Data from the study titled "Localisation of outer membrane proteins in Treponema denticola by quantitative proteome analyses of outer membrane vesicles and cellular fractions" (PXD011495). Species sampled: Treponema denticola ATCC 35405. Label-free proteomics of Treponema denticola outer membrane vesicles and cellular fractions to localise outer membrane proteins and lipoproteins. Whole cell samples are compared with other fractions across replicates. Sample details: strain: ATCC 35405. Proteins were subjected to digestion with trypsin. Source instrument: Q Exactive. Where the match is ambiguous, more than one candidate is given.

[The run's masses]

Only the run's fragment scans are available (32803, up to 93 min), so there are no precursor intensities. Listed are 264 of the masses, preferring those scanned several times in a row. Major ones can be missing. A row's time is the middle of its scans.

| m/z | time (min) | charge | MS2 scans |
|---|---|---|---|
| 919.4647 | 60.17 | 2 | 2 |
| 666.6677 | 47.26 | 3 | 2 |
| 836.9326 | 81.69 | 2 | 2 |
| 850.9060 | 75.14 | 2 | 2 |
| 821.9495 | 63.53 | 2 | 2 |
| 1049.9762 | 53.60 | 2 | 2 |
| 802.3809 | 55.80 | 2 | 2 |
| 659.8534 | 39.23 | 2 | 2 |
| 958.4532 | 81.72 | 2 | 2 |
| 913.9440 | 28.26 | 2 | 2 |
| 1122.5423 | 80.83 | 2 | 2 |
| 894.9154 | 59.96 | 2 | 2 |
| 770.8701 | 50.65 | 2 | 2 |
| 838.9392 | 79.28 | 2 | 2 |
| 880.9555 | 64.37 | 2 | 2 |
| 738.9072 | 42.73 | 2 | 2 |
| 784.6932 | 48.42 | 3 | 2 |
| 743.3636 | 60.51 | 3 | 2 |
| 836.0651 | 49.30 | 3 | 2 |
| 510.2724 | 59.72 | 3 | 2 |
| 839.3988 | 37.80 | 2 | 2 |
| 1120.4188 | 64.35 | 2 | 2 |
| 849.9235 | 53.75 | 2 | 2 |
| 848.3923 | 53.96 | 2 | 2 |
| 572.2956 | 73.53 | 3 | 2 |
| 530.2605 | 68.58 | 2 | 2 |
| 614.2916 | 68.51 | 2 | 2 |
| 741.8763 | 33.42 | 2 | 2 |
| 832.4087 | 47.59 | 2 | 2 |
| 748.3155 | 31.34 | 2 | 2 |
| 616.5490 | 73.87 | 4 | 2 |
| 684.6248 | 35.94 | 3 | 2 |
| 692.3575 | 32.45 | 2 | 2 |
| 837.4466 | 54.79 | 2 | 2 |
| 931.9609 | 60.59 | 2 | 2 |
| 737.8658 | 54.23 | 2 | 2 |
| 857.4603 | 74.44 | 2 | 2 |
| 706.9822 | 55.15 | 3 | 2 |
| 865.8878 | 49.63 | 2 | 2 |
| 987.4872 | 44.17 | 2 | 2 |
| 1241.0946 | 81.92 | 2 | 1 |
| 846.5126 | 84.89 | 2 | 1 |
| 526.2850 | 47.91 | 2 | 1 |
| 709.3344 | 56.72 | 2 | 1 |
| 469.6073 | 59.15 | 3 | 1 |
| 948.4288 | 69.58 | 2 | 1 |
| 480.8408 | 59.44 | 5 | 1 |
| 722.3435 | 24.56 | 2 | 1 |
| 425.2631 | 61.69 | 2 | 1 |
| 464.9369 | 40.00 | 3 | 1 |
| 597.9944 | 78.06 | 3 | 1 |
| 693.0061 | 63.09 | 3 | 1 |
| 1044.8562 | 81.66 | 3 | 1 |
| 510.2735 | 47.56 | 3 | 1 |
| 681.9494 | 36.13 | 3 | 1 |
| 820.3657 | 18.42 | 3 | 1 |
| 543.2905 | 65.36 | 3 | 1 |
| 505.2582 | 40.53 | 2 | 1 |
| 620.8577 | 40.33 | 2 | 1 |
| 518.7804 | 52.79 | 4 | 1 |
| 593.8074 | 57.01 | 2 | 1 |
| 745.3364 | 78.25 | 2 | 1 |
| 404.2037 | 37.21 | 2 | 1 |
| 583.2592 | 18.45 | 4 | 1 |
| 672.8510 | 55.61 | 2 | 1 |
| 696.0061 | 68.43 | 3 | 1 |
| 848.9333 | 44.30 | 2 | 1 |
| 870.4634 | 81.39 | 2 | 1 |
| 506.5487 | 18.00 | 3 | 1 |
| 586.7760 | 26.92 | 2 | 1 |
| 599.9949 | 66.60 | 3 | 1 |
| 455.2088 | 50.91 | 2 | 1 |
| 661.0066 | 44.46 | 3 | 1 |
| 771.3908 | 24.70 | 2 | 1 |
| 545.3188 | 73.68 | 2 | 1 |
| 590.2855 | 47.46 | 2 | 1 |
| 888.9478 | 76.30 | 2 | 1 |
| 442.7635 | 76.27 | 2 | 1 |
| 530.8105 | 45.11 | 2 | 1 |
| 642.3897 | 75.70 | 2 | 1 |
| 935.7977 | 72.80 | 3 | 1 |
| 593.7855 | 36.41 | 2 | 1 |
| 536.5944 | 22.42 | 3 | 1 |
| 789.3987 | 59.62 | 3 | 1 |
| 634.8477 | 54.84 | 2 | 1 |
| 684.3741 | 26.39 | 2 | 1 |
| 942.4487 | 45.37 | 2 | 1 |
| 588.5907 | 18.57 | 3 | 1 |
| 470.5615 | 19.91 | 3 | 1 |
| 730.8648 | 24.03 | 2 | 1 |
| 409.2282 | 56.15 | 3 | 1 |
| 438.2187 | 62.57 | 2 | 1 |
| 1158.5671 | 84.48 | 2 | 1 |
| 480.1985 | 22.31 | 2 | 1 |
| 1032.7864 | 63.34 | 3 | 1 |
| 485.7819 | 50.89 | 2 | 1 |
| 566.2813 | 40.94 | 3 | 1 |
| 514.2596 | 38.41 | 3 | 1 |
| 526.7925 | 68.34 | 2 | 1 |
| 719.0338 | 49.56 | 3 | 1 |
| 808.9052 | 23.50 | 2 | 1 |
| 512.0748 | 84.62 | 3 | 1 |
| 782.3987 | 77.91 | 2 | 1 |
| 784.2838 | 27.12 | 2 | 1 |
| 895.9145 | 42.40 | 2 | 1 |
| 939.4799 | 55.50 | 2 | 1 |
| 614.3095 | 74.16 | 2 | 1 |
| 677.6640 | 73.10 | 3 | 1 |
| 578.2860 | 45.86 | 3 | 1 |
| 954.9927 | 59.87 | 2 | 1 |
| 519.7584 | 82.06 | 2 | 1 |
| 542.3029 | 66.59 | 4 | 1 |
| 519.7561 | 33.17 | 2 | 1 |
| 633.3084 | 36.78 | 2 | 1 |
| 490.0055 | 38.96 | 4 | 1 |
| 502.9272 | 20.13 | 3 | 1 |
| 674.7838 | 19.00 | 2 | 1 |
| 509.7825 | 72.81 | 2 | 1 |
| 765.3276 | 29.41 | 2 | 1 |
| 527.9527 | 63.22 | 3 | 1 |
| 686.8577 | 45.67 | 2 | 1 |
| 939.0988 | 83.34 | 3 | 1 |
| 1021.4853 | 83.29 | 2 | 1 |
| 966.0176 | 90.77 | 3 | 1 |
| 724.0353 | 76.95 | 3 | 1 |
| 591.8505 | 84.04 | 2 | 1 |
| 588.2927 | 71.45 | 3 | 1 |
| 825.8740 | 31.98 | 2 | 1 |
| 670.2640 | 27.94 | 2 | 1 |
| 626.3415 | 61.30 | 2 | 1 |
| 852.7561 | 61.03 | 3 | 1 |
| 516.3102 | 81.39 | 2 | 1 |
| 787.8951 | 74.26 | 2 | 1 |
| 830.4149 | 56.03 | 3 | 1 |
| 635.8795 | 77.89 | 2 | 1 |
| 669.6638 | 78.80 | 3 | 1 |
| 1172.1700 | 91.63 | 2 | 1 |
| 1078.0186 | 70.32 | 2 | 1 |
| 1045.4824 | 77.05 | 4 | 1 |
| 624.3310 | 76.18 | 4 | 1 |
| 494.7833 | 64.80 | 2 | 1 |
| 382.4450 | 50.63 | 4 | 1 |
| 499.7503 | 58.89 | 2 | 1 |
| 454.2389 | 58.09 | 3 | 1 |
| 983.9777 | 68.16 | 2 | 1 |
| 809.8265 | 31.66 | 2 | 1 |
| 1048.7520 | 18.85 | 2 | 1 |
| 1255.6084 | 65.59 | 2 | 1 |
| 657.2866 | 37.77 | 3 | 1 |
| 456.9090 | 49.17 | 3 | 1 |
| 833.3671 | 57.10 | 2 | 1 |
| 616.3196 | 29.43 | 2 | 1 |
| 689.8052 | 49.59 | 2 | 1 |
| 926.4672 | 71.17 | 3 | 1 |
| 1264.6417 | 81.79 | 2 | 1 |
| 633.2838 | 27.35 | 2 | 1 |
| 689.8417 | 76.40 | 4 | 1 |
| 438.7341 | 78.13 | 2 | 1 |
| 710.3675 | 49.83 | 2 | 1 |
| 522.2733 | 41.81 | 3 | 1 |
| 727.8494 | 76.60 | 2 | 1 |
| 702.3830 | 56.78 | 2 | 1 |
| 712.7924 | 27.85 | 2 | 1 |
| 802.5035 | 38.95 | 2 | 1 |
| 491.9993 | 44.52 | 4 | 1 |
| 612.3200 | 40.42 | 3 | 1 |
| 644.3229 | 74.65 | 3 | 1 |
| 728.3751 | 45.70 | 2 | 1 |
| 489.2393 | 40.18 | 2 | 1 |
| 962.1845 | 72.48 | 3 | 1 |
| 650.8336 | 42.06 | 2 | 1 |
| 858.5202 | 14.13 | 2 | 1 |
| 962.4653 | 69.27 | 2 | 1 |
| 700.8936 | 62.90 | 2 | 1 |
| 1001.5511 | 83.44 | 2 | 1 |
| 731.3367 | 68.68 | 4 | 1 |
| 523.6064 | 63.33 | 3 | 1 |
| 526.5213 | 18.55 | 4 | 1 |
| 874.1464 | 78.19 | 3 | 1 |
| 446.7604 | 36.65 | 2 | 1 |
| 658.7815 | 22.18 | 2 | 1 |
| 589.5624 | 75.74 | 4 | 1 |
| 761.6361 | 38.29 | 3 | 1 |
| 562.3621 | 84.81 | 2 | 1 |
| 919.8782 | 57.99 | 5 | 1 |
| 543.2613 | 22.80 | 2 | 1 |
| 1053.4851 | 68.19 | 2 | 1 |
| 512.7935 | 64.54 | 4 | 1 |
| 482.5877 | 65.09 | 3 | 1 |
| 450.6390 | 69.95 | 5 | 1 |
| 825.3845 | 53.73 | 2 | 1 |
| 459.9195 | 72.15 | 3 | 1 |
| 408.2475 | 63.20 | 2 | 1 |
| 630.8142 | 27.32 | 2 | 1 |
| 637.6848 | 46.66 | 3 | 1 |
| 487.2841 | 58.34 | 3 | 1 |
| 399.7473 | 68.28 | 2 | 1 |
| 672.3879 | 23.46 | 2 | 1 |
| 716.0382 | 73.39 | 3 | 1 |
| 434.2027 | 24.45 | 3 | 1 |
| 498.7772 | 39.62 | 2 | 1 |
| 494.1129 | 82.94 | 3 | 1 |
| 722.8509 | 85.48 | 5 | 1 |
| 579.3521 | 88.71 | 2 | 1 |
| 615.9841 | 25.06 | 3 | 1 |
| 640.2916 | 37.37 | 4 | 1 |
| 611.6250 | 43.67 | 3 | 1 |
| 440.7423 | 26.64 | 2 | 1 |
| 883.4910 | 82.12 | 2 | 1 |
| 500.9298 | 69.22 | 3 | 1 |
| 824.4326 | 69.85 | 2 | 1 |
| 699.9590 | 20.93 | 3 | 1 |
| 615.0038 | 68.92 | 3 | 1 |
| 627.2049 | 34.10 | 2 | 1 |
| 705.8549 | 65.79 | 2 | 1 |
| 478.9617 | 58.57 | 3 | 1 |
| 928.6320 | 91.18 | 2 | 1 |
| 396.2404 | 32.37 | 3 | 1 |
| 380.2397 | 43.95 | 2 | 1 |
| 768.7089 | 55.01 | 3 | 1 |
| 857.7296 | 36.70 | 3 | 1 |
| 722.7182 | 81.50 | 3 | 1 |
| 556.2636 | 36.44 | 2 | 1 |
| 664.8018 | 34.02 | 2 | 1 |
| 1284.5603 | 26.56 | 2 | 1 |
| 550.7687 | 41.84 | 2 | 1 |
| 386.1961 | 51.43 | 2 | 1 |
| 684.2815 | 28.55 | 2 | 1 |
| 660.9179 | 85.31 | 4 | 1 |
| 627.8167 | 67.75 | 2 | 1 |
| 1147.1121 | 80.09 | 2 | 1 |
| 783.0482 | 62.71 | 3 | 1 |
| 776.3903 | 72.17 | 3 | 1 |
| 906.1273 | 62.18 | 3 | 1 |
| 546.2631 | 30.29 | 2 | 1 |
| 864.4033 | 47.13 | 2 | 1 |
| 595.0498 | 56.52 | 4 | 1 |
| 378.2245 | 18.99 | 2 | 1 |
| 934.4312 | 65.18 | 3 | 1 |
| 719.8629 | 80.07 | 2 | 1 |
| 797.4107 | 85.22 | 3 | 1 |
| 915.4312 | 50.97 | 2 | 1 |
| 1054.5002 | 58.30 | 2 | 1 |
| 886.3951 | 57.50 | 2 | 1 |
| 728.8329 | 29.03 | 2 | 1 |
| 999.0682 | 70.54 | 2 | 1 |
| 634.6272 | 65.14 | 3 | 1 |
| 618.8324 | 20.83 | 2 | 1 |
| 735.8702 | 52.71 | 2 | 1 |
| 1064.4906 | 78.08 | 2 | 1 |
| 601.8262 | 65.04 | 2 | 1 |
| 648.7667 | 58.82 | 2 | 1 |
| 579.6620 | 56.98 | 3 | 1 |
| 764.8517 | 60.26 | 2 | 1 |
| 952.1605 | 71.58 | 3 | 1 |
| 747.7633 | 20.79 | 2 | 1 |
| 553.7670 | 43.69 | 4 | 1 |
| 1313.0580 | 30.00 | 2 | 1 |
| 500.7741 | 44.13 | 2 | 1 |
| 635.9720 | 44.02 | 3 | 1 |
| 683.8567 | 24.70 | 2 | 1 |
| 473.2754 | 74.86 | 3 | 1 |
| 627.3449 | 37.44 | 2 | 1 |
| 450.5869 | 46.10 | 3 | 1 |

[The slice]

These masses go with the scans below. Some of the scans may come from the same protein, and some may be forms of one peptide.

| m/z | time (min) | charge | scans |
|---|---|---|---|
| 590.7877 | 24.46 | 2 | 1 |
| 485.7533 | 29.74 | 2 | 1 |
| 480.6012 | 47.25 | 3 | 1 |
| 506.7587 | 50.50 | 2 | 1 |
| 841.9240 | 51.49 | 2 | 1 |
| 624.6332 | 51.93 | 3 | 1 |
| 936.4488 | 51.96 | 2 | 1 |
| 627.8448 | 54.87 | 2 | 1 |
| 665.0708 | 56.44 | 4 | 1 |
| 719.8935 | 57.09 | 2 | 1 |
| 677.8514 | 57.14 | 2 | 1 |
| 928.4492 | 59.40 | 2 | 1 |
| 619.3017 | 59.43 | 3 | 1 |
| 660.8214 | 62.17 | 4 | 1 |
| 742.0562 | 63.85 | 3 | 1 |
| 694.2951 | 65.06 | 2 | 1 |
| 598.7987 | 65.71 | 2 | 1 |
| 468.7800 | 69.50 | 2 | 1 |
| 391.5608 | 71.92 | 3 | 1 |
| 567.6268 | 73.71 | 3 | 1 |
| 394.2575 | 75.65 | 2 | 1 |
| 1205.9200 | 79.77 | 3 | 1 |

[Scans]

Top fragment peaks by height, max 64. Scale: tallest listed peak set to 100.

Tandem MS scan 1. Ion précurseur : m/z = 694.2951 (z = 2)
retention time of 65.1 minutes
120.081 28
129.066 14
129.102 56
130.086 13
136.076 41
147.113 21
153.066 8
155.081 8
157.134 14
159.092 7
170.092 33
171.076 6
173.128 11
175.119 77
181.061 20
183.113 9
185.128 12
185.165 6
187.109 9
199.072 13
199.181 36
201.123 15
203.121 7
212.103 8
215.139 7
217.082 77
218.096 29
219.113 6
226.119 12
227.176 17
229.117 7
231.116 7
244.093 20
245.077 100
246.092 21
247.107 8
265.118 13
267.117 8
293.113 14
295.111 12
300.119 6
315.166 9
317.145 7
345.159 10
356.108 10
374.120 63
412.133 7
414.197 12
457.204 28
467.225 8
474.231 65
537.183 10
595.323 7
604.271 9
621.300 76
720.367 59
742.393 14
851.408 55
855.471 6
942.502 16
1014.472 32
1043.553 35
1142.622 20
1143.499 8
Potential peptides:
- DEEYMVFPSDR, secure
From: Conserved domain protein (TDE_1664, Q73M46)
Ions assigned: y1 = 175.119 | y4 = 474.231 | y5 = 621.300 | y6 = 720.367 | y7 = 851.408 | y8 = 1014.472 | b2 = 245.077 | b3 = 374.120 | b4 = 537.183 | y4-NH3 = 457.204 | y5-NH3 = 604.271 | b3-H2O = 356.108 | a2 = 217.082 | MV-CO internal = 203.121 | MV internal = 231.116 | EY-CO internal = 265.118 | YM-CO internal = 267.117 | EY internal = 293.113 | YM internal = 295.111 | PSD internal = 300.119 | imm F = 120.081 | imm Y = 136.076

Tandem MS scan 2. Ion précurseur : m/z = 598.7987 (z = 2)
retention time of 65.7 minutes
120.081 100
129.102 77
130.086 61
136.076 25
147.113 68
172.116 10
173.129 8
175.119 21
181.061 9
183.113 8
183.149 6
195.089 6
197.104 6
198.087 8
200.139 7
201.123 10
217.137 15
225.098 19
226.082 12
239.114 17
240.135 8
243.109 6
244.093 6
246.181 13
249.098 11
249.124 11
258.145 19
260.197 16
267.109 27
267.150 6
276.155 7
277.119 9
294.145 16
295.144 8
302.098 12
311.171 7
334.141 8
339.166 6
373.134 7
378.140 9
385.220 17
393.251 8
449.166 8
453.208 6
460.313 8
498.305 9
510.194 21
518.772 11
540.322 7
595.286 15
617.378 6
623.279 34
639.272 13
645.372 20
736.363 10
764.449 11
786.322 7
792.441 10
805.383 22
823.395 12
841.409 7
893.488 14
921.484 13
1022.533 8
Potential peptides:
- QNIDADFFVK, secure
From: Alpha-amylase family protein (TDE_2678, Q73J97)
Ions assigned: y1 = 147.113 | y2 = 246.181 | y3 = 393.251 | y4 = 540.322 | y7 = 841.409 | b2 = 243.109 | y1-H2O = 129.102 | y1-NH3 = 130.086 | y7-H2O = 823.395 | b2-H2O = 225.098 | b2-NH3 = 226.082 | b3-NH3 = 339.166 | b4-H2O = 453.208 | b6-H2O = 639.272 | DAD internal = 302.098 | ADF internal = 334.141 | DADF internal = 449.166 | imm F = 120.081
Probably mixed in: HEENILSLIK, charge 2, m/z 598.34; its peaks: y2 = 260.197 | b2 = 267.109 | y4 = 460.313 | b4 = 510.194 | b5 = 623.279 | b6 = 736.363

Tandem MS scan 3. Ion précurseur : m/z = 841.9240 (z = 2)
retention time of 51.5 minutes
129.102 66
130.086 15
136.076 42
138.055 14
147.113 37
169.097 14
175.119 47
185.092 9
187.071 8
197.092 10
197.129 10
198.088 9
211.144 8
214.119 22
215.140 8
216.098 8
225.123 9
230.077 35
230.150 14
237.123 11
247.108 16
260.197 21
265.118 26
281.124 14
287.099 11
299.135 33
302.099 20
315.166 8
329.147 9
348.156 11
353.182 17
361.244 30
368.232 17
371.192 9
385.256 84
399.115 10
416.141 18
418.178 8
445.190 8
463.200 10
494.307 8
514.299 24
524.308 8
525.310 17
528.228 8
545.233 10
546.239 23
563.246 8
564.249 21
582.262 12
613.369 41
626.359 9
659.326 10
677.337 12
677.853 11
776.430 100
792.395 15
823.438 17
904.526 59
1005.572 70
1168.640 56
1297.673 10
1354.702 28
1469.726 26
Potential peptides:
- VNDGEYTKYVEPIR, secure
From: Conserved domain protein (TDE_1664, Q73M46)
Ions assigned: y1 = 175.119 | y3 = 385.256 | y4 = 514.299 | y5 = 613.369 | y6 = 776.430 | y7 = 904.526 | y8 = 1005.572 | y9 = 1168.640 | y10 = 1297.673 | y11 = 1354.702 | y11^2+ = 677.853 | y12 = 1469.726 | y13^2+ = 792.395 | b2 = 214.119 | b3 = 329.147 | y3-NH3 = 368.232 | b2-NH3 = 197.092 | GE internal = 187.071 | PI internal = 211.144 | ND internal = 230.077 | TK internal = 230.150 | YT-CO internal = 237.123 | YT-H2O internal = 247.108 | YT internal = 265.118 | NDG internal = 287.099 | DGE internal = 302.099 | NDGE internal = 416.141 | imm Y = 136.076

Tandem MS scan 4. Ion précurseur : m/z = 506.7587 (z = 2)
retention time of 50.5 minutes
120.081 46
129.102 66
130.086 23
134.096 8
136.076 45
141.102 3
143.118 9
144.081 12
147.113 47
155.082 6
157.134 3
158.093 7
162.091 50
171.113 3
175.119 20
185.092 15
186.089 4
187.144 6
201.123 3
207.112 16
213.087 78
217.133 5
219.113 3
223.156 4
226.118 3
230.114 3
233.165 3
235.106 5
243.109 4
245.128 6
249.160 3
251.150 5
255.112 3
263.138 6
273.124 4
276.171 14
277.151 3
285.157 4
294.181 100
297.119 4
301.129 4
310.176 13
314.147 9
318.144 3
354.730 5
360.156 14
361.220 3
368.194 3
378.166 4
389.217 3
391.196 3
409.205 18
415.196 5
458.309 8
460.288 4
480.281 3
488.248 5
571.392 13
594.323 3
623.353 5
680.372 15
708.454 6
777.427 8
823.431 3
Potential peptides:
- [Acetyl]-FTQNAVYK, favoured
From: Conserved domain protein (TDE_1664, Q73M46), if the peptide is right
Ions assigned: y1 = 147.113 | y2 = 310.176 | y4 = 480.281 | y5 = 594.323 | y7 = 823.431 | y1-H2O = 129.102 | y1-NH3 = 130.086 | b2-H2O = 273.124 | a1 = 162.091 | a2 = 263.138 | a3 = 391.196 | NAV internal = 285.157 | QNA internal = 314.147 | TQNA internal = 415.196 | imm F = 120.081 | imm Y = 136.076

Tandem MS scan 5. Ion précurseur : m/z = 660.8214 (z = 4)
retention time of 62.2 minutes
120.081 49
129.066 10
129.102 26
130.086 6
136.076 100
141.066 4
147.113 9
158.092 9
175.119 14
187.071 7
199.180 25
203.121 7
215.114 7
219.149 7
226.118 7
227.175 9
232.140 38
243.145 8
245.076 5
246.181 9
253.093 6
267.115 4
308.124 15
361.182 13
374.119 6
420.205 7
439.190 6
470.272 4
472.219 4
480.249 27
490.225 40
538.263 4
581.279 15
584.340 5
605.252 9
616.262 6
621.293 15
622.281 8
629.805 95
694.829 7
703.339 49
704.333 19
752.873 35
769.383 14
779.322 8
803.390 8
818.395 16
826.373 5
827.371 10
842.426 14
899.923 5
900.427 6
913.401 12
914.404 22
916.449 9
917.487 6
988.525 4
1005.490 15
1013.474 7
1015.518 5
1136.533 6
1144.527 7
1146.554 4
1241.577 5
Potential peptides:
- LINKDEEYMVFPSDRVVDEEGR, secure
From: Conserved domain protein (TDE_1664, Q73M46)
Ions assigned: y1 = 175.119 | y2 = 232.140 | y3 = 361.182 | y4 = 490.225 | y5 = 605.252 | y7 = 803.390 | y8^2+ = 480.249 | y10^2+ = 581.279 | y11^2+ = 629.805 | y11^3+ = 420.205 | y12^2+ = 703.339 | y13^2+ = 752.873 | y14^2+ = 818.395 | y15^2+ = 899.923 | b2 = 227.175 | b5 = 584.340 | b7 = 842.426 | b8 = 1005.490 | b9 = 1136.533 | y1-NH3 = 158.092 | y2-NH3 = 215.114 | y4-H2O = 472.219 | y10-NH3 = 1144.527 | y11-NH3 = 1241.577 | y11-NH3^2+ = 621.293 | y12-NH3^2+ = 694.829 | a2 = 199.180 | EG internal = 187.071 | NK internal = 243.145 | DE internal = 245.076 | DEE internal = 374.119 | DRVV internal = 470.272 | imm F = 120.081 | imm Y = 136.076 | y15^2+ M+1 = 900.427

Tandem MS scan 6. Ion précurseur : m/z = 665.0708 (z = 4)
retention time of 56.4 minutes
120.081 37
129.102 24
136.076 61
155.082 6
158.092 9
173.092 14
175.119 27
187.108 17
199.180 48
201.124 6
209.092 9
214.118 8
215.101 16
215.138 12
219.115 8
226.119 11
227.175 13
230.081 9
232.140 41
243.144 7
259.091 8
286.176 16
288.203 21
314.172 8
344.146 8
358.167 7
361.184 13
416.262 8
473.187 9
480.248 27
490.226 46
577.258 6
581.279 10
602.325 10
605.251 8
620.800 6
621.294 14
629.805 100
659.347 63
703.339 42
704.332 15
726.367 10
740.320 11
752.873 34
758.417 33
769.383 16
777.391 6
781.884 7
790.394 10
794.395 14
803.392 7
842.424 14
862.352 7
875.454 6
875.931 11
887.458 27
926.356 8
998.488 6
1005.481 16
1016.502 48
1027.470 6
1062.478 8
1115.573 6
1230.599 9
Potential peptides:
- LINKDEEYM[Oxidation]VFPSDRVVDEEGR picked at isotope +1, secure
From: Conserved domain protein (TDE_1664, Q73M46)
Ions assigned: y1 = 175.119 | y2 = 232.140 | y3 = 361.184 | y4 = 490.226 | y5 = 605.251 | y7 = 803.392 | y8^2+ = 480.248 | y10^2+ = 581.279 | y11^2+ = 629.805 | y12^2+ = 703.339 | y13^2+ = 752.873 | b2 = 227.175 | b7 = 842.424 | b8 = 1005.481 | y1-NH3 = 158.092 | y11-H2O^2+ = 620.800 | y11-NH3^2+ = 621.294 | a2 = 199.180 | VD-CO internal = 187.108 | VD internal = 215.101 | NK internal = 243.144 | EE internal = 259.091 | VVD internal = 314.172 | VDE internal = 344.146 | VDEE internal = 473.187 | imm F = 120.081 | imm Y = 136.076

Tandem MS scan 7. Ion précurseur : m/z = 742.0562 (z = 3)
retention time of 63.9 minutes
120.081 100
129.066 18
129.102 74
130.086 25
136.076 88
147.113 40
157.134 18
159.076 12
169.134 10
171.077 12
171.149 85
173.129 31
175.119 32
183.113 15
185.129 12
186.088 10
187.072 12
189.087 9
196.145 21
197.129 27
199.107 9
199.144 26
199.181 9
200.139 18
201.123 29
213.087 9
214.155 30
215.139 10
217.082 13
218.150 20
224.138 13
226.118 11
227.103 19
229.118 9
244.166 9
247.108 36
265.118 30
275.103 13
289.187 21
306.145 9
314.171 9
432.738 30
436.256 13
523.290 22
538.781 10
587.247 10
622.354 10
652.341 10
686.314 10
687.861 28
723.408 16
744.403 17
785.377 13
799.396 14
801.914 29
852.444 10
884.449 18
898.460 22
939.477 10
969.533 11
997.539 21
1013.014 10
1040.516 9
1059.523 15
Potential peptides:
- VVDEEGRVIVSTSETVSFAAK picked at isotope +1, secure
From: Conserved domain protein (TDE_1664, Q73M46)
Ions assigned: y1 = 147.113 | y2 = 218.150 | y3 = 289.187 | y4 = 436.256 | y5 = 523.290 | y6 = 622.354 | y7 = 723.408 | y8 = 852.444 | y9 = 939.477 | y10 = 1040.516 | y19^2+ = 1013.014 | b2 = 199.144 | b3 = 314.171 | b7 = 785.377 | b8 = 884.449 | b9 = 997.539 | y1-H2O = 129.102 | y1-NH3 = 130.086 | y2-H2O = 200.139 | y2-NH3 = 201.123 | a2 = 171.149 | a9 = 969.533 | SFA internal = 306.145 | imm F = 120.081

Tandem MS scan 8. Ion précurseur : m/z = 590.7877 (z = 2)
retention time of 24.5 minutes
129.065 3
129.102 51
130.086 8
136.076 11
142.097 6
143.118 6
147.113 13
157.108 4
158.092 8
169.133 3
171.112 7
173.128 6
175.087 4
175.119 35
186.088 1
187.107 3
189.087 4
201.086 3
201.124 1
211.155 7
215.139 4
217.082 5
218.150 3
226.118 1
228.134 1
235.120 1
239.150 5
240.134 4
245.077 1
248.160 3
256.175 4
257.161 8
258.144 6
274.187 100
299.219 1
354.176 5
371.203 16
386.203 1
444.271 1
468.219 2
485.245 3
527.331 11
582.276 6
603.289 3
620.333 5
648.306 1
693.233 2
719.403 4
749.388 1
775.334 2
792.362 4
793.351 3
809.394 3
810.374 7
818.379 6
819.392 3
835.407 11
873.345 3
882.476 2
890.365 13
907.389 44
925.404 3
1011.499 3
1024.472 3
Potential peptides:
- RVDNYSGDVR, secure
From: Alpha-amylase family protein (TDE_2678, Q73J97)
Ions assigned: y1 = 175.119 | y2 = 274.187 | y7 = 810.374 | y8 = 925.404 | y9 = 1024.472 | b2 = 256.175 | b3 = 371.203 | b4 = 485.245 | b5 = 648.306 | b7 = 792.362 | b8 = 907.389 | y1-H2O = 157.108 | y1-NH3 = 158.092 | y2-NH3 = 257.161 | y7-NH3 = 793.351 | b2-NH3 = 239.150 | b3-NH3 = 354.176 | b4-NH3 = 468.219 | b7-NH3 = 775.334 | b8-NH3 = 890.365 | precursor-NH3^2+ = 582.276 | imm Y = 136.076

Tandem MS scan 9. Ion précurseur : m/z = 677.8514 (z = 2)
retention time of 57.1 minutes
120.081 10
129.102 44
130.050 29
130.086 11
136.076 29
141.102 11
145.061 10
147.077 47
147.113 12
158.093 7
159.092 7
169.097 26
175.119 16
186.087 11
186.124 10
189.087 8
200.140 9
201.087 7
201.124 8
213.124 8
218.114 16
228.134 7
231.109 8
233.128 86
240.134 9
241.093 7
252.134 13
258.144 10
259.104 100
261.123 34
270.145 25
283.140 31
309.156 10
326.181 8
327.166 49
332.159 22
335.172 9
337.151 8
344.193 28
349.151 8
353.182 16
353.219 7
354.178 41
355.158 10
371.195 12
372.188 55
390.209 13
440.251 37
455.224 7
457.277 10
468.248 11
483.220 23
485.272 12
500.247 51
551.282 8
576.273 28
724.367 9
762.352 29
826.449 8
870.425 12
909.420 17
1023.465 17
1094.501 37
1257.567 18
Potential peptides:
- SGNLLPATTPANAQ, secure
From: Conserved domain protein (TDE_1664, Q73M46)
Ions assigned: y1 = 147.077 | y2 = 218.114 | y3 = 332.159 | y5 = 500.247 | y9 = 870.425 | b2 = 145.061 | b3 = 259.104 | b4 = 372.188 | b5 = 485.272 | y1-NH3 = 130.050 | y2-NH3 = 201.087 | y5-NH3 = 483.220 | b3-H2O = 241.093 | b4-H2O = 354.178 | b4-NH3 = 355.158 | b5-NH3 = 468.248 | a3 = 231.109 | a4 = 344.193 | a5 = 457.277 | PAT-H2O internal = 252.134 | PAT internal = 270.145 | PAN internal = 283.140 | PATT internal = 371.195

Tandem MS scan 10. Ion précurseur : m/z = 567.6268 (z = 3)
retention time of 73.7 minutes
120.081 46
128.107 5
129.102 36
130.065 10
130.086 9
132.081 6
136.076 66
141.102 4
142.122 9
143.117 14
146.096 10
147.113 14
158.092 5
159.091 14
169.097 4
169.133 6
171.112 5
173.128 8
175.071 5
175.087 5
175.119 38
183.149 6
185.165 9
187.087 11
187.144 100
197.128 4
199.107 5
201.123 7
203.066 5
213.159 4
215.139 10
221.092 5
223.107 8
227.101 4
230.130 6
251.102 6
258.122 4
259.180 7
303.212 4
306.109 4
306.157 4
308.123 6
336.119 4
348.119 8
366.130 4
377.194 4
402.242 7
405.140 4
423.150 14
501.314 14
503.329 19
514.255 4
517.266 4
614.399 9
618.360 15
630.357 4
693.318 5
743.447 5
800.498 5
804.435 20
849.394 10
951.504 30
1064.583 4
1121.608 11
Potential peptides:
- TIDSYGIFWDTVKR, secure
From: Alpha-amylase family protein (TDE_2678, Q73J97)
Ions assigned: y1 = 175.119 | y2 = 303.212 | y4 = 503.329 | y5 = 618.360 | y6 = 804.435 | y7 = 951.504 | y8 = 1064.583 | y9 = 1121.608 | b2 = 215.139 | y1-NH3 = 158.092 | b2-H2O = 197.128 | a2 = 187.144 | GI-CO internal = 143.117 | GI internal = 171.112 | TV-CO internal = 173.128 | DS-CO internal = 175.071 | TV internal = 201.123 | DS internal = 203.066 | YG internal = 221.092 | SY-CO internal = 223.107 | SY internal = 251.102 | SYG internal = 308.123 | DSY-H2O internal = 348.119 | DSY internal = 366.130 | DSYG internal = 423.150 | imm F = 120.081 | imm Y = 136.076 | imm W = 159.091

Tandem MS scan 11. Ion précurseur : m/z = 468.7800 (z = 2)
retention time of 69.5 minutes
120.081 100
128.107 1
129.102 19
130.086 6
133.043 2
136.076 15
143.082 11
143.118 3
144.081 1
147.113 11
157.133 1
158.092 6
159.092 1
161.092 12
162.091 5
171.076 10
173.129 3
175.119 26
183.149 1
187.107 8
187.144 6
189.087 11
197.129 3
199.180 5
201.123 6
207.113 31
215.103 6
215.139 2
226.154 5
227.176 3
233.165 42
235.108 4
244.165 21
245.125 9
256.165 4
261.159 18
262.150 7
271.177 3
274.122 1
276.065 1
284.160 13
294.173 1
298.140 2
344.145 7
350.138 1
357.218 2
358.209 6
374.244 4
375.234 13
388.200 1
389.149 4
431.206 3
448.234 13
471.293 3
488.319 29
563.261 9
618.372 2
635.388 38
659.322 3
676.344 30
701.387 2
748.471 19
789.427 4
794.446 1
Potential peptides:
- STLFLLSR, secure
From: Alpha-amylase family protein (TDE_2678, Q73J97)
Ions assigned: y1 = 175.119 | y2 = 262.150 | y3 = 375.234 | y4 = 488.319 | y5 = 635.388 | y6 = 748.471 | b2 = 189.087 | y1-NH3 = 158.092 | y2-NH3 = 245.125 | y3-NH3 = 358.209 | y4-NH3 = 471.293 | b2-H2O = 171.076 | b3-H2O = 284.160 | a2 = 161.092 | LS-CO internal = 173.129 | TL-CO internal = 187.144 | TL-H2O internal = 197.129 | LL-CO internal = 199.180 | LS internal = 201.123 | TL internal = 215.139 | LL internal = 227.176 | LF-CO internal = 233.165 | LF internal = 261.159 | LFL internal = 374.244 | imm F = 120.081

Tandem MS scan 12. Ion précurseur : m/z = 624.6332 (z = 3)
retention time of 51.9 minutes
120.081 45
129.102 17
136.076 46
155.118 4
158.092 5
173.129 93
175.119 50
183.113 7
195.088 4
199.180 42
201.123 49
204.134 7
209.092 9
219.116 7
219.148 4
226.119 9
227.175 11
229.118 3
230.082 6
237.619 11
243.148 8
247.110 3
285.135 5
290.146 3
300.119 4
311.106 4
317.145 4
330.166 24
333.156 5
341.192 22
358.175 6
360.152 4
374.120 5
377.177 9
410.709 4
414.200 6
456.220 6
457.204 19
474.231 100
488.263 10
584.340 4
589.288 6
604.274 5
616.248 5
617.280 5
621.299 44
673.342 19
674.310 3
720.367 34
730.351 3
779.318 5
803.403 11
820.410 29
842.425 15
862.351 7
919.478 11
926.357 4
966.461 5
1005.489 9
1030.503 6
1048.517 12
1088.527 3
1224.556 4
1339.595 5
Compared with scan 1, the neutral mass is about 484.30 Da heavier. Recurring here: scan 1's y1, y4, y5 and y6.
Potential peptides:
- LINKDEEYM[Oxidation]VFPSDR, secure
From: Conserved domain protein (TDE_1664, Q73M46)
Ions assigned: y1 = 175.119 | y2 = 290.146 | y3 = 377.177 | y4 = 474.231 | y4^2+ = 237.619 | y5 = 621.299 | y6 = 720.367 | b2 = 227.175 | b5 = 584.340 | b7 = 842.425 | b8 = 1005.489 | y1-NH3 = 158.092 | y3-NH3 = 360.152 | y4-H2O = 456.220 | y4-NH3 = 457.204 | y5-NH3 = 604.274 | y7-CH4SO = 803.403 | y8-CH4SO = 966.461 | y10-CH4SO = 1224.556 | b9-CH4SO = 1088.527 | a2 = 199.180 | M[Oxidation]V-CO internal = 219.116 | NK internal = 243.148 | M[Oxidation]V internal = 247.110 | PSD internal = 300.119 | YM[Oxidation] internal = 311.106 | NKD internal = 358.175 | DEE internal = 374.120 | imm F = 120.081 | imm Y = 136.076
Probably mixed in: SIEVFGQFHGK, charge 2, m/z 624.82; its peaks: b2 = 201.123 | y2 = 204.134 | b3 = 330.166 | y3 = 341.192 | y4 = 488.263 | y6 = 673.342 | y7 = 820.410 | y8 = 919.478 | y9 = 1048.517

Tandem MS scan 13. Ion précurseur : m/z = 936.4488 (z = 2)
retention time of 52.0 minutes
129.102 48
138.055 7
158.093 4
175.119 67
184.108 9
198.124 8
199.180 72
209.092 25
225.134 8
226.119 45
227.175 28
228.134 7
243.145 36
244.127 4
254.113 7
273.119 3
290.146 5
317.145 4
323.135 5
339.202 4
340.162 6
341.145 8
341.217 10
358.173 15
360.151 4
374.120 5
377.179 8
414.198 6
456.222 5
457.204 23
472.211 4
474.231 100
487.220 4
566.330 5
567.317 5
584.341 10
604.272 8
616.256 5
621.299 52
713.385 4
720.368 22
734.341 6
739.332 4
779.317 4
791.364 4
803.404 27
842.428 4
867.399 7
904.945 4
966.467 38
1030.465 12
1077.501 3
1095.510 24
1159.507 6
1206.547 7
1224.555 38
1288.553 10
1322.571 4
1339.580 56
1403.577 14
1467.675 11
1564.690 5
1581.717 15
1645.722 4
The same neutral mass as scan 12, in a different charge state and at about the same time. Shared peaks include scan 12's b5, b7, y1, y2, y3, y4, y5 and y6.
Potential peptides:
- LINKDEEYM[Oxidation]VFPSDR, secure
From: Conserved domain protein (TDE_1664, Q73M46)
Ions assigned: y1 = 175.119 | y2 = 290.146 | y3 = 377.179 | y4 = 474.231 | y5 = 621.299 | y6 = 720.368 | y7 = 867.399 | y8 = 1030.465 | y9 = 1159.507 | y10 = 1288.553 | y11 = 1403.577 | y13 = 1645.722 | b2 = 227.175 | b3 = 341.217 | b5 = 584.341 | b6 = 713.385 | b7 = 842.428 | y1-NH3 = 158.093 | y2-NH3 = 273.119 | y3-NH3 = 360.151 | y4-H2O = 456.222 | y4-NH3 = 457.204 | y5-NH3 = 604.272 | y7-CH4SO = 803.404 | y8-CH4SO = 966.467 | y9-CH4SO = 1095.510 | y10-CH4SO = 1224.555 | y11-CH4SO = 1339.580 | y12-CH4SO = 1467.675 | y13-CH4SO = 1581.717 | b5-H2O = 566.330 | b5-NH3 = 567.317 | a2 = 199.180 | IN internal = 228.134 | NK internal = 243.145 | KD internal = 244.127 | NKD internal = 358.173 | DEE internal = 374.120

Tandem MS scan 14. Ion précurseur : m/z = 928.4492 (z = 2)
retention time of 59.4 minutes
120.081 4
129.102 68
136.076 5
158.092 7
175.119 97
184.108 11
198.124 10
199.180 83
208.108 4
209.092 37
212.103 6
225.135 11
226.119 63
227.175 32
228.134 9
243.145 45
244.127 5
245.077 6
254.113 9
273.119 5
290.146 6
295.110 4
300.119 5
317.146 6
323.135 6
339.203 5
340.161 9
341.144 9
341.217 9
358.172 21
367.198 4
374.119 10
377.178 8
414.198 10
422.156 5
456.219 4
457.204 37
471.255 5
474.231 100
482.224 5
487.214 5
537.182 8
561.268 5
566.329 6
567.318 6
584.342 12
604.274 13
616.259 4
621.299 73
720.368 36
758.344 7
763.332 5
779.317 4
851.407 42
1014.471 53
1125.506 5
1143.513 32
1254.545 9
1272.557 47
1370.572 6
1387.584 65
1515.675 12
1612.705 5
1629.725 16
Compared with scan 12, the neutral mass is about 15.99 Da lighter. Recurring here: that scan's b2, b5, y1, y2, y3, y4, y5 and y6.
Potential peptides:
- LINKDEEYMVFPSDR, secure
From: Conserved domain protein (TDE_1664, Q73M46)
Ions assigned: y1 = 175.119 | y2 = 290.146 | y3 = 377.178 | y4 = 474.231 | y5 = 621.299 | y6 = 720.368 | y7 = 851.407 | y8 = 1014.471 | y9 = 1143.513 | y10 = 1272.557 | y11 = 1387.584 | y12 = 1515.675 | y12^2+ = 758.344 | y13 = 1629.725 | b2 = 227.175 | b3 = 341.217 | b5 = 584.342 | y1-NH3 = 158.092 | y2-NH3 = 273.119 | y4-H2O = 456.219 | y4-NH3 = 457.204 | y5-NH3 = 604.274 | y9-H2O = 1125.506 | y10-H2O = 1254.545 | y13-NH3 = 1612.705 | b5-H2O = 566.329 | b5-NH3 = 567.318 | a2 = 199.180 | IN internal = 228.134 | NK internal = 243.145 | DE internal = 245.077 | YM internal = 295.110 | PSD internal = 300.119 | NKD internal = 358.172 | DEE internal = 374.119 | EEY internal = 422.156 | INKD internal = 471.255 | NKDE internal = 487.214 | DEEY internal = 537.182 | imm F = 120.081 | imm Y = 136.076

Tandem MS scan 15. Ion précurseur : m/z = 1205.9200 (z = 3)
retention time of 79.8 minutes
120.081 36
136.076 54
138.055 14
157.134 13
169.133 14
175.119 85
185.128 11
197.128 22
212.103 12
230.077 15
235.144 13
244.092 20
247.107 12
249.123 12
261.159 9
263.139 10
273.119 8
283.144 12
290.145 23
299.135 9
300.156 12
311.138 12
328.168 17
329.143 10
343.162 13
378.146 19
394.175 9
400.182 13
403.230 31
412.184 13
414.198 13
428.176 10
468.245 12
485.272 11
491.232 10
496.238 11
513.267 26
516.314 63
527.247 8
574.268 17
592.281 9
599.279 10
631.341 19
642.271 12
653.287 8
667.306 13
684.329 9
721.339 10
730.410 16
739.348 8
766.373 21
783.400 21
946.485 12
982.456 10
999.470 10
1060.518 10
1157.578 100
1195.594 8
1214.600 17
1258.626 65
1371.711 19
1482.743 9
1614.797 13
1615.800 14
Potential peptides:
- AIDNVGNVSEPVMYTFYVDQITPNSEVDIIDR picked at isotope +2, secure
From: Conserved domain protein (TDE_1664, Q73M46)
Ions assigned: y1 = 175.119 | y2 = 290.145 | y3 = 403.230 | y4 = 516.314 | y5 = 631.341 | y6 = 730.410 | y8 = 946.485 | y9 = 1060.518 | y10 = 1157.578 | y11 = 1258.626 | y12 = 1371.711 | y14 = 1614.797 | b2 = 185.128 | b3 = 300.156 | b4 = 414.198 | b5 = 513.267 | b7 = 684.329 | b8 = 783.400 | b10 = 999.470 | b12 = 1195.594 | y2-NH3 = 273.119 | y13-NH3 = 1482.743 | b5-NH3 = 496.238 | b7-NH3 = 667.306 | b8-NH3 = 766.373 | b10-NH3 = 982.456 | a2 = 157.134 | a5 = 485.272 | PV-CO internal = 169.133 | PV internal = 197.128 | PN internal = 212.103 | DN internal = 230.077 | YV-CO internal = 235.144 | DQ internal = 244.092 | TF internal = 249.123 | YV internal = 263.139 | FY-CO internal = 283.144 | PNS internal = 299.135 | FY internal = 311.138 | PVM internal = 328.168 | DNV internal = 329.143 | IDN internal = 343.162 | YTF-H2O internal = 394.175 | TPNS internal = 400.182 | YTF internal = 412.184 | PNSE internal = 428.176 | PVMY internal = 491.232 | PNSEV internal = 527.247 | PVMYT internal = 592.281 | PNSEVD internal = 642.271 | PVMYTF internal = 739.348 | imm F = 120.081 | imm Y = 136.076 | y14 M+1 = 1615.800

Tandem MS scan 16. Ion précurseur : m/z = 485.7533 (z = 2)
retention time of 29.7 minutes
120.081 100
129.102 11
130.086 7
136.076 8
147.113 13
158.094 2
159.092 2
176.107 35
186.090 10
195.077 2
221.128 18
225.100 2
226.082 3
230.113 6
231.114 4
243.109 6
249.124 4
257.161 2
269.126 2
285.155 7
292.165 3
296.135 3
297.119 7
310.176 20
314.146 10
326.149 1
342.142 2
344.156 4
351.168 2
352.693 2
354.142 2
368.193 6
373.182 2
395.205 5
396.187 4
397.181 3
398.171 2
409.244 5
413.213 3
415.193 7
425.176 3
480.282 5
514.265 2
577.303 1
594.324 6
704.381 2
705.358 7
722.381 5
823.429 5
Potential peptides:
- FTQNAVYK, secure
From: Conserved domain protein (TDE_1664, Q73M46)
Ions assigned: y1 = 147.113 | y2 = 310.176 | y3 = 409.244 | y4 = 480.282 | y5 = 594.324 | y6 = 722.381 | y7 = 823.429 | b2 = 249.124 | y1-H2O = 129.102 | y1-NH3 = 130.086 | y2-H2O = 292.165 | y5-NH3 = 577.303 | y6-NH3 = 705.358 | b2-H2O = 231.114 | a2 = 221.128 | TQ internal = 230.113 | QN internal = 243.109 | NAV internal = 285.155 | QNA internal = 314.146 | TQN internal = 344.156 | QNAV internal = 413.213 | TQNA internal = 415.193 | imm F = 120.081 | imm Y = 136.076

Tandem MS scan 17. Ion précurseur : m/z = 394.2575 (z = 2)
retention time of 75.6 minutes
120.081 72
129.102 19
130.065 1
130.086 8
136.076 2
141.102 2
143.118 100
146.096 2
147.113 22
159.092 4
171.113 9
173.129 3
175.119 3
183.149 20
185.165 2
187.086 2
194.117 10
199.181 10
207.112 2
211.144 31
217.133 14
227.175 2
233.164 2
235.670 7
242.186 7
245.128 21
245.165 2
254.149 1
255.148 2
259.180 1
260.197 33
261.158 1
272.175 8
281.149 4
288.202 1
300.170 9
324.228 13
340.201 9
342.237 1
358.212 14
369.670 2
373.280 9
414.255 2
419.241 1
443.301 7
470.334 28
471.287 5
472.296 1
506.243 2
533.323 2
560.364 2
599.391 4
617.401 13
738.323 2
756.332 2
Potential peptides:
- GIFPLLK, probable
From: Alpha-amylase family protein (TDE_2678, Q73J97)
Ions assigned: y1 = 147.113 | y2 = 260.197 | y3 = 373.280 | y4 = 470.334 | y4^2+ = 235.670 | y5 = 617.401 | b2 = 171.113 | y1-H2O = 129.102 | y1-NH3 = 130.086 | y2-H2O = 242.186 | b3-H2O = 300.170 | a2 = 143.118 | PL-CO internal = 183.149 | LL-CO internal = 199.181 | PL internal = 211.144 | FP-CO internal = 217.133 | LL internal = 227.175 | IF-CO internal = 233.164 | FP internal = 245.128 | IF internal = 261.158 | PLL internal = 324.228 | IFP internal = 358.212 | imm F = 120.081

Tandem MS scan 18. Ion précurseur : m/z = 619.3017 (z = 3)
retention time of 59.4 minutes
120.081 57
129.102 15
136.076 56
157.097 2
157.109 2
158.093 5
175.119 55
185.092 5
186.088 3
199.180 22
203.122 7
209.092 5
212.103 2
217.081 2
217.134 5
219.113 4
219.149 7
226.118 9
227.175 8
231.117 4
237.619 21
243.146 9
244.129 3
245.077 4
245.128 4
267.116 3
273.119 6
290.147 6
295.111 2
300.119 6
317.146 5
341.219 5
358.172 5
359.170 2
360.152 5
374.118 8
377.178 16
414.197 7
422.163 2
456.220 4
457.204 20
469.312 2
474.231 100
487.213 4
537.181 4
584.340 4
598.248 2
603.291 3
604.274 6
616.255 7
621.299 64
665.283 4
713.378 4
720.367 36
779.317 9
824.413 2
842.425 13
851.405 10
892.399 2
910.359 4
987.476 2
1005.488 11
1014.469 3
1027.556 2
The same neutral mass as scan 14, at another charge and at about the same time. The peaks in common include that scan's y1, y2, y3, y4, y5, y6, y7 and y8.
Potential peptides:
- LINKDEEYMVFPSDR, secure
From: Conserved domain protein (TDE_1664, Q73M46)
Ions assigned: y1 = 175.119 | y2 = 290.147 | y3 = 377.178 | y4 = 474.231 | y4^2+ = 237.619 | y5 = 621.299 | y6 = 720.367 | y7 = 851.405 | y8 = 1014.469 | b2 = 227.175 | b3 = 341.219 | b4 = 469.312 | b5 = 584.340 | b6 = 713.378 | b7 = 842.425 | b8 = 1005.488 | y1-H2O = 157.109 | y1-NH3 = 158.093 | y2-NH3 = 273.119 | y3-H2O = 359.170 | y3-NH3 = 360.152 | y4-H2O = 456.220 | y4-NH3 = 457.204 | y5-H2O = 603.291 | y5-NH3 = 604.274 | b7-H2O = 824.413 | b8-H2O = 987.476 | a2 = 199.180 | PS-CO internal = 157.097 | PS internal = 185.092 | MV-CO internal = 203.122 | DE-CO internal = 217.081 | FP-CO internal = 217.134 | MV internal = 231.117 | NK internal = 243.146 | KD internal = 244.129 | DE internal = 245.077 | FP internal = 245.128 | YM-CO internal = 267.116 | YM internal = 295.111 | PSD internal = 300.119 | NKD internal = 358.172 | DEE internal = 374.118 | NKDE internal = 487.213 | DEEY internal = 537.181 | imm F = 120.081 | imm Y = 136.076

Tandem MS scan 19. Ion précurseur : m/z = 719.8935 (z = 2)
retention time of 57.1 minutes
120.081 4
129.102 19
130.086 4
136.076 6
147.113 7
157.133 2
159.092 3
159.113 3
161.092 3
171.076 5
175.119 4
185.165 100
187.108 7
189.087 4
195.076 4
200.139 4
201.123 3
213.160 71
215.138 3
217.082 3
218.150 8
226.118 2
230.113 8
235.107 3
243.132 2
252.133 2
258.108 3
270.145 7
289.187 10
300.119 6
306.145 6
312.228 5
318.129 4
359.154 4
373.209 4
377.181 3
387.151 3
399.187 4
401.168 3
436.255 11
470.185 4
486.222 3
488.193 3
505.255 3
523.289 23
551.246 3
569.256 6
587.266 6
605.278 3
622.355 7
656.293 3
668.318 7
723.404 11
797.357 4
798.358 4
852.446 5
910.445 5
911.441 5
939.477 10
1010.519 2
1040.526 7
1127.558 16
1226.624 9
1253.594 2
Potential peptides:
- VIVSTSETVSFAAK, secure
From: Conserved domain protein (TDE_1664, Q73M46)
Ions assigned: y1 = 147.113 | y2 = 218.150 | y3 = 289.187 | y4 = 436.255 | y5 = 523.289 | y6 = 622.355 | y7 = 723.404 | y8 = 852.446 | y9 = 939.477 | y10 = 1040.526 | y11 = 1127.558 | y12 = 1226.624 | b2 = 213.160 | b3 = 312.228 | y1-H2O = 129.102 | y1-NH3 = 130.086 | y2-H2O = 200.139 | y2-NH3 = 201.123 | a2 = 185.165 | VS-CO internal = 159.113 | ST-CO internal = 161.092 | ST-H2O internal = 171.076 | VS internal = 187.108 | ST internal = 189.087 | SE internal = 217.082 | SF internal = 235.107 | TSE-H2O internal = 300.119 | SFA internal = 306.145 | TSE internal = 318.129 | SFAA internal = 377.181 | imm F = 120.081

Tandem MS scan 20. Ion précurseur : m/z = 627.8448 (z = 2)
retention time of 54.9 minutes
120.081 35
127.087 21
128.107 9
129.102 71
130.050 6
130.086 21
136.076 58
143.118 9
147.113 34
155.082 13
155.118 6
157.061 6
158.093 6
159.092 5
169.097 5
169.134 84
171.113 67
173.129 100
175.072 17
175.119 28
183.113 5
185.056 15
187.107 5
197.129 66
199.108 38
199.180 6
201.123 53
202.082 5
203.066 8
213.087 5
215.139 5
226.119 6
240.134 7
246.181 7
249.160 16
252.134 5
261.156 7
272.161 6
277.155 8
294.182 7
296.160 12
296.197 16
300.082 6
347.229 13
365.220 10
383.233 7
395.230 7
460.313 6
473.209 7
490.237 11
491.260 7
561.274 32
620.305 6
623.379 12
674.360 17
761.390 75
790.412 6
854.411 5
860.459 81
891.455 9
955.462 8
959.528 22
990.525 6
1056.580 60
Potential peptides:
- [Delta:H(2)C(2)]-TAPVVSIANSNR, probable
From: Conserved domain protein (TDE_1664, Q73M46)
Ions assigned: y1 = 175.119 | y4 = 490.237 | y5 = 561.274 | y6 = 674.360 | y7 = 761.390 | y8 = 860.459 | y9 = 959.528 | y10 = 1056.580 | b2 = 199.108 | b3 = 296.160 | b4 = 395.230 | y1-NH3 = 158.093 | y4-NH3 = 473.209 | a2 = 171.113 | SIA internal = 272.161 | PVV internal = 296.197

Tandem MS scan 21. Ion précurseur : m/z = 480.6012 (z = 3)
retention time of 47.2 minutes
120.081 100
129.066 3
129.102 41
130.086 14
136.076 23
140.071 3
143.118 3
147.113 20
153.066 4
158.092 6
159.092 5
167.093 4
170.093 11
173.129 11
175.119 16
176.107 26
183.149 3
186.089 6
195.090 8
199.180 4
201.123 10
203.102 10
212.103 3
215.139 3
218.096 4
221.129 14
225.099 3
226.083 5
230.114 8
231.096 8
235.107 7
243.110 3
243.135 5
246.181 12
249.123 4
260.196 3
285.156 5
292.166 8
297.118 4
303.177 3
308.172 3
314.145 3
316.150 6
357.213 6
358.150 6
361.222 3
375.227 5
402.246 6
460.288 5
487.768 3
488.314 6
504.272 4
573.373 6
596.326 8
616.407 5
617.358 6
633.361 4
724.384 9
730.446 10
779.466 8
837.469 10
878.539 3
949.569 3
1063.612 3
Against scan 16, the neutral mass is about 469.29 Da heavier. The peaks in common include that scan's b2 and y1. Moved by the same mass: that scan's y2 to 779.466 (y6 here), y3 to 878.539 (y7 here), y4 to 949.569 (y8 here), y5 to 1063.612 (y9 here).
Potential peptides:
- FTQNAVYKIEVK, secure
From: Conserved domain protein (TDE_1664, Q73M46)
Ions assigned: y1 = 147.113 | y2 = 246.181 | y3 = 375.227 | y4 = 488.314 | y5 = 616.407 | y6 = 779.466 | y7 = 878.539 | y8 = 949.569 | y9 = 1063.612 | b2 = 249.123 | y1-H2O = 129.102 | y1-NH3 = 130.086 | y3-H2O = 357.213 | a2 = 221.129 | NA-CO internal = 158.092 | NA internal = 186.089 | TQ-H2O internal = 212.103 | IE-CO internal = 215.139 | TQ internal = 230.114 | QN internal = 243.110 | IE internal = 243.135 | NAV internal = 285.156 | YK internal = 292.166 | QNA internal = 314.145 | imm F = 120.081 | imm Y = 136.076

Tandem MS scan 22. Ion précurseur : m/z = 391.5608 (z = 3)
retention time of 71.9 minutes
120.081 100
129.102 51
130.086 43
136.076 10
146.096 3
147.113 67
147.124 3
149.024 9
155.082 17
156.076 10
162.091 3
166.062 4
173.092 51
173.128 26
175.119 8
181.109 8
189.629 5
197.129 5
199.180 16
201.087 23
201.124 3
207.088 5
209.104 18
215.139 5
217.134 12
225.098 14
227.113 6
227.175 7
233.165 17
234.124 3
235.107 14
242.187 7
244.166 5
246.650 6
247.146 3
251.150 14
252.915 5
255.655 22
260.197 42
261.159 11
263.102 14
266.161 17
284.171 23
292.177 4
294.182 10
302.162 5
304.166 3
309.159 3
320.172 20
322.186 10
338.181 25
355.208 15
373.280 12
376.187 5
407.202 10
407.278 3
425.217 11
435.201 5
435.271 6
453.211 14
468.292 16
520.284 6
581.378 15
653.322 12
Potential peptides:
- SLHSLDFLLK, secure
From: Alpha-amylase family protein (TDE_2678, Q73J97)
Ions assigned: y1 = 147.113 | y2 = 260.197 | y3 = 373.280 | b2 = 201.124 | b3 = 338.181 | b4 = 425.217 | b6 = 653.322 | y1-H2O = 129.102 | y1-NH3 = 130.086 | y2-H2O = 242.187 | b3-H2O = 320.172 | b4-H2O = 407.202 | b5-H2O = 520.284 | a2 = 173.128 | LDF internal = 376.187 | HSLD internal = 453.211 | imm F = 120.081

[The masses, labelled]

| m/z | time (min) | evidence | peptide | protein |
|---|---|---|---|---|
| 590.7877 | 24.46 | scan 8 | RVDNYSGDVR | Alpha-amylase family protein (Q73J97) |
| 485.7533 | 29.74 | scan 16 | FTQNAVYK | Conserved domain protein (Q73M46) |
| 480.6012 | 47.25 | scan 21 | FTQNAVYKIEVK | Conserved domain protein (Q73M46) |
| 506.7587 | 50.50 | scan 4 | [Acetyl]-FTQNAVYK (uncertain) | Conserved domain protein (Q73M46), if the peptide is right |
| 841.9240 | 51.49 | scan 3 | VNDGEYTKYVEPIR | Conserved domain protein (Q73M46) |
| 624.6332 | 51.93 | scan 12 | LINKDEEYM[Oxidation]VFPSDR | Conserved domain protein (Q73M46) |
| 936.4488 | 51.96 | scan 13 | LINKDEEYM[Oxidation]VFPSDR | Conserved domain protein (Q73M46) |
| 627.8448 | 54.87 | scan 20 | [Delta:H(2)C(2)]-TAPVVSIANSNR | Conserved domain protein (Q73M46) |
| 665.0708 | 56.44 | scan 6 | LINKDEEYM[Oxidation]VFPSDRVVDEEGR picked at isotope +1 | Conserved domain protein (Q73M46) |
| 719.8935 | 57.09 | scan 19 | VIVSTSETVSFAAK | Conserved domain protein (Q73M46) |
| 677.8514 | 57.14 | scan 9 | SGNLLPATTPANAQ | Conserved domain protein (Q73M46) |
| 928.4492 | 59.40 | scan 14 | LINKDEEYMVFPSDR | Conserved domain protein (Q73M46) |
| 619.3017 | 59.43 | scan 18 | LINKDEEYMVFPSDR | Conserved domain protein (Q73M46) |
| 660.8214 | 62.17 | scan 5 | LINKDEEYMVFPSDRVVDEEGR | Conserved domain protein (Q73M46) |
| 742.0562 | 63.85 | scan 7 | VVDEEGRVIVSTSETVSFAAK picked at isotope +1 | Conserved domain protein (Q73M46) |
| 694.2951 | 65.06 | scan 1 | DEEYMVFPSDR | Conserved domain protein (Q73M46) |
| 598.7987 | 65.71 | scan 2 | QNIDADFFVK | Alpha-amylase family protein (Q73J97) |
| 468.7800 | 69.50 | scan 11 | STLFLLSR | Alpha-amylase family protein (Q73J97) |
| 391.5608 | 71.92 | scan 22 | SLHSLDFLLK | Alpha-amylase family protein (Q73J97) |
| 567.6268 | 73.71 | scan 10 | TIDSYGIFWDTVKR | Alpha-amylase family protein (Q73J97) |
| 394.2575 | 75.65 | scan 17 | GIFPLLK | Alpha-amylase family protein (Q73J97) |
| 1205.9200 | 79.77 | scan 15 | AIDNVGNVSEPVMYTFYVDQITPNSEVDIIDR picked at isotope +2 | Conserved domain protein (Q73M46) |

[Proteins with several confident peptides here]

- Scans 1, 3, 5, 6, 7, 9, 12, 13, 14, 15, 16, 18, 19, 20 and 21: 11 peptides of Conserved domain protein (TDE_1664, Q73M46). These scans cover residues 215-262 and 275-346 of its 346 residues. Scan 4 may belong here too.
- Scans 2, 8, 10, 11, 17 and 22: 6 peptides of Alpha-amylase family protein (TDE_2678, Q73J97). These scans cover residues 90-99, 112-121, 188-201, 480-489, 728-734 and 1077-1084 of its 1201 residues.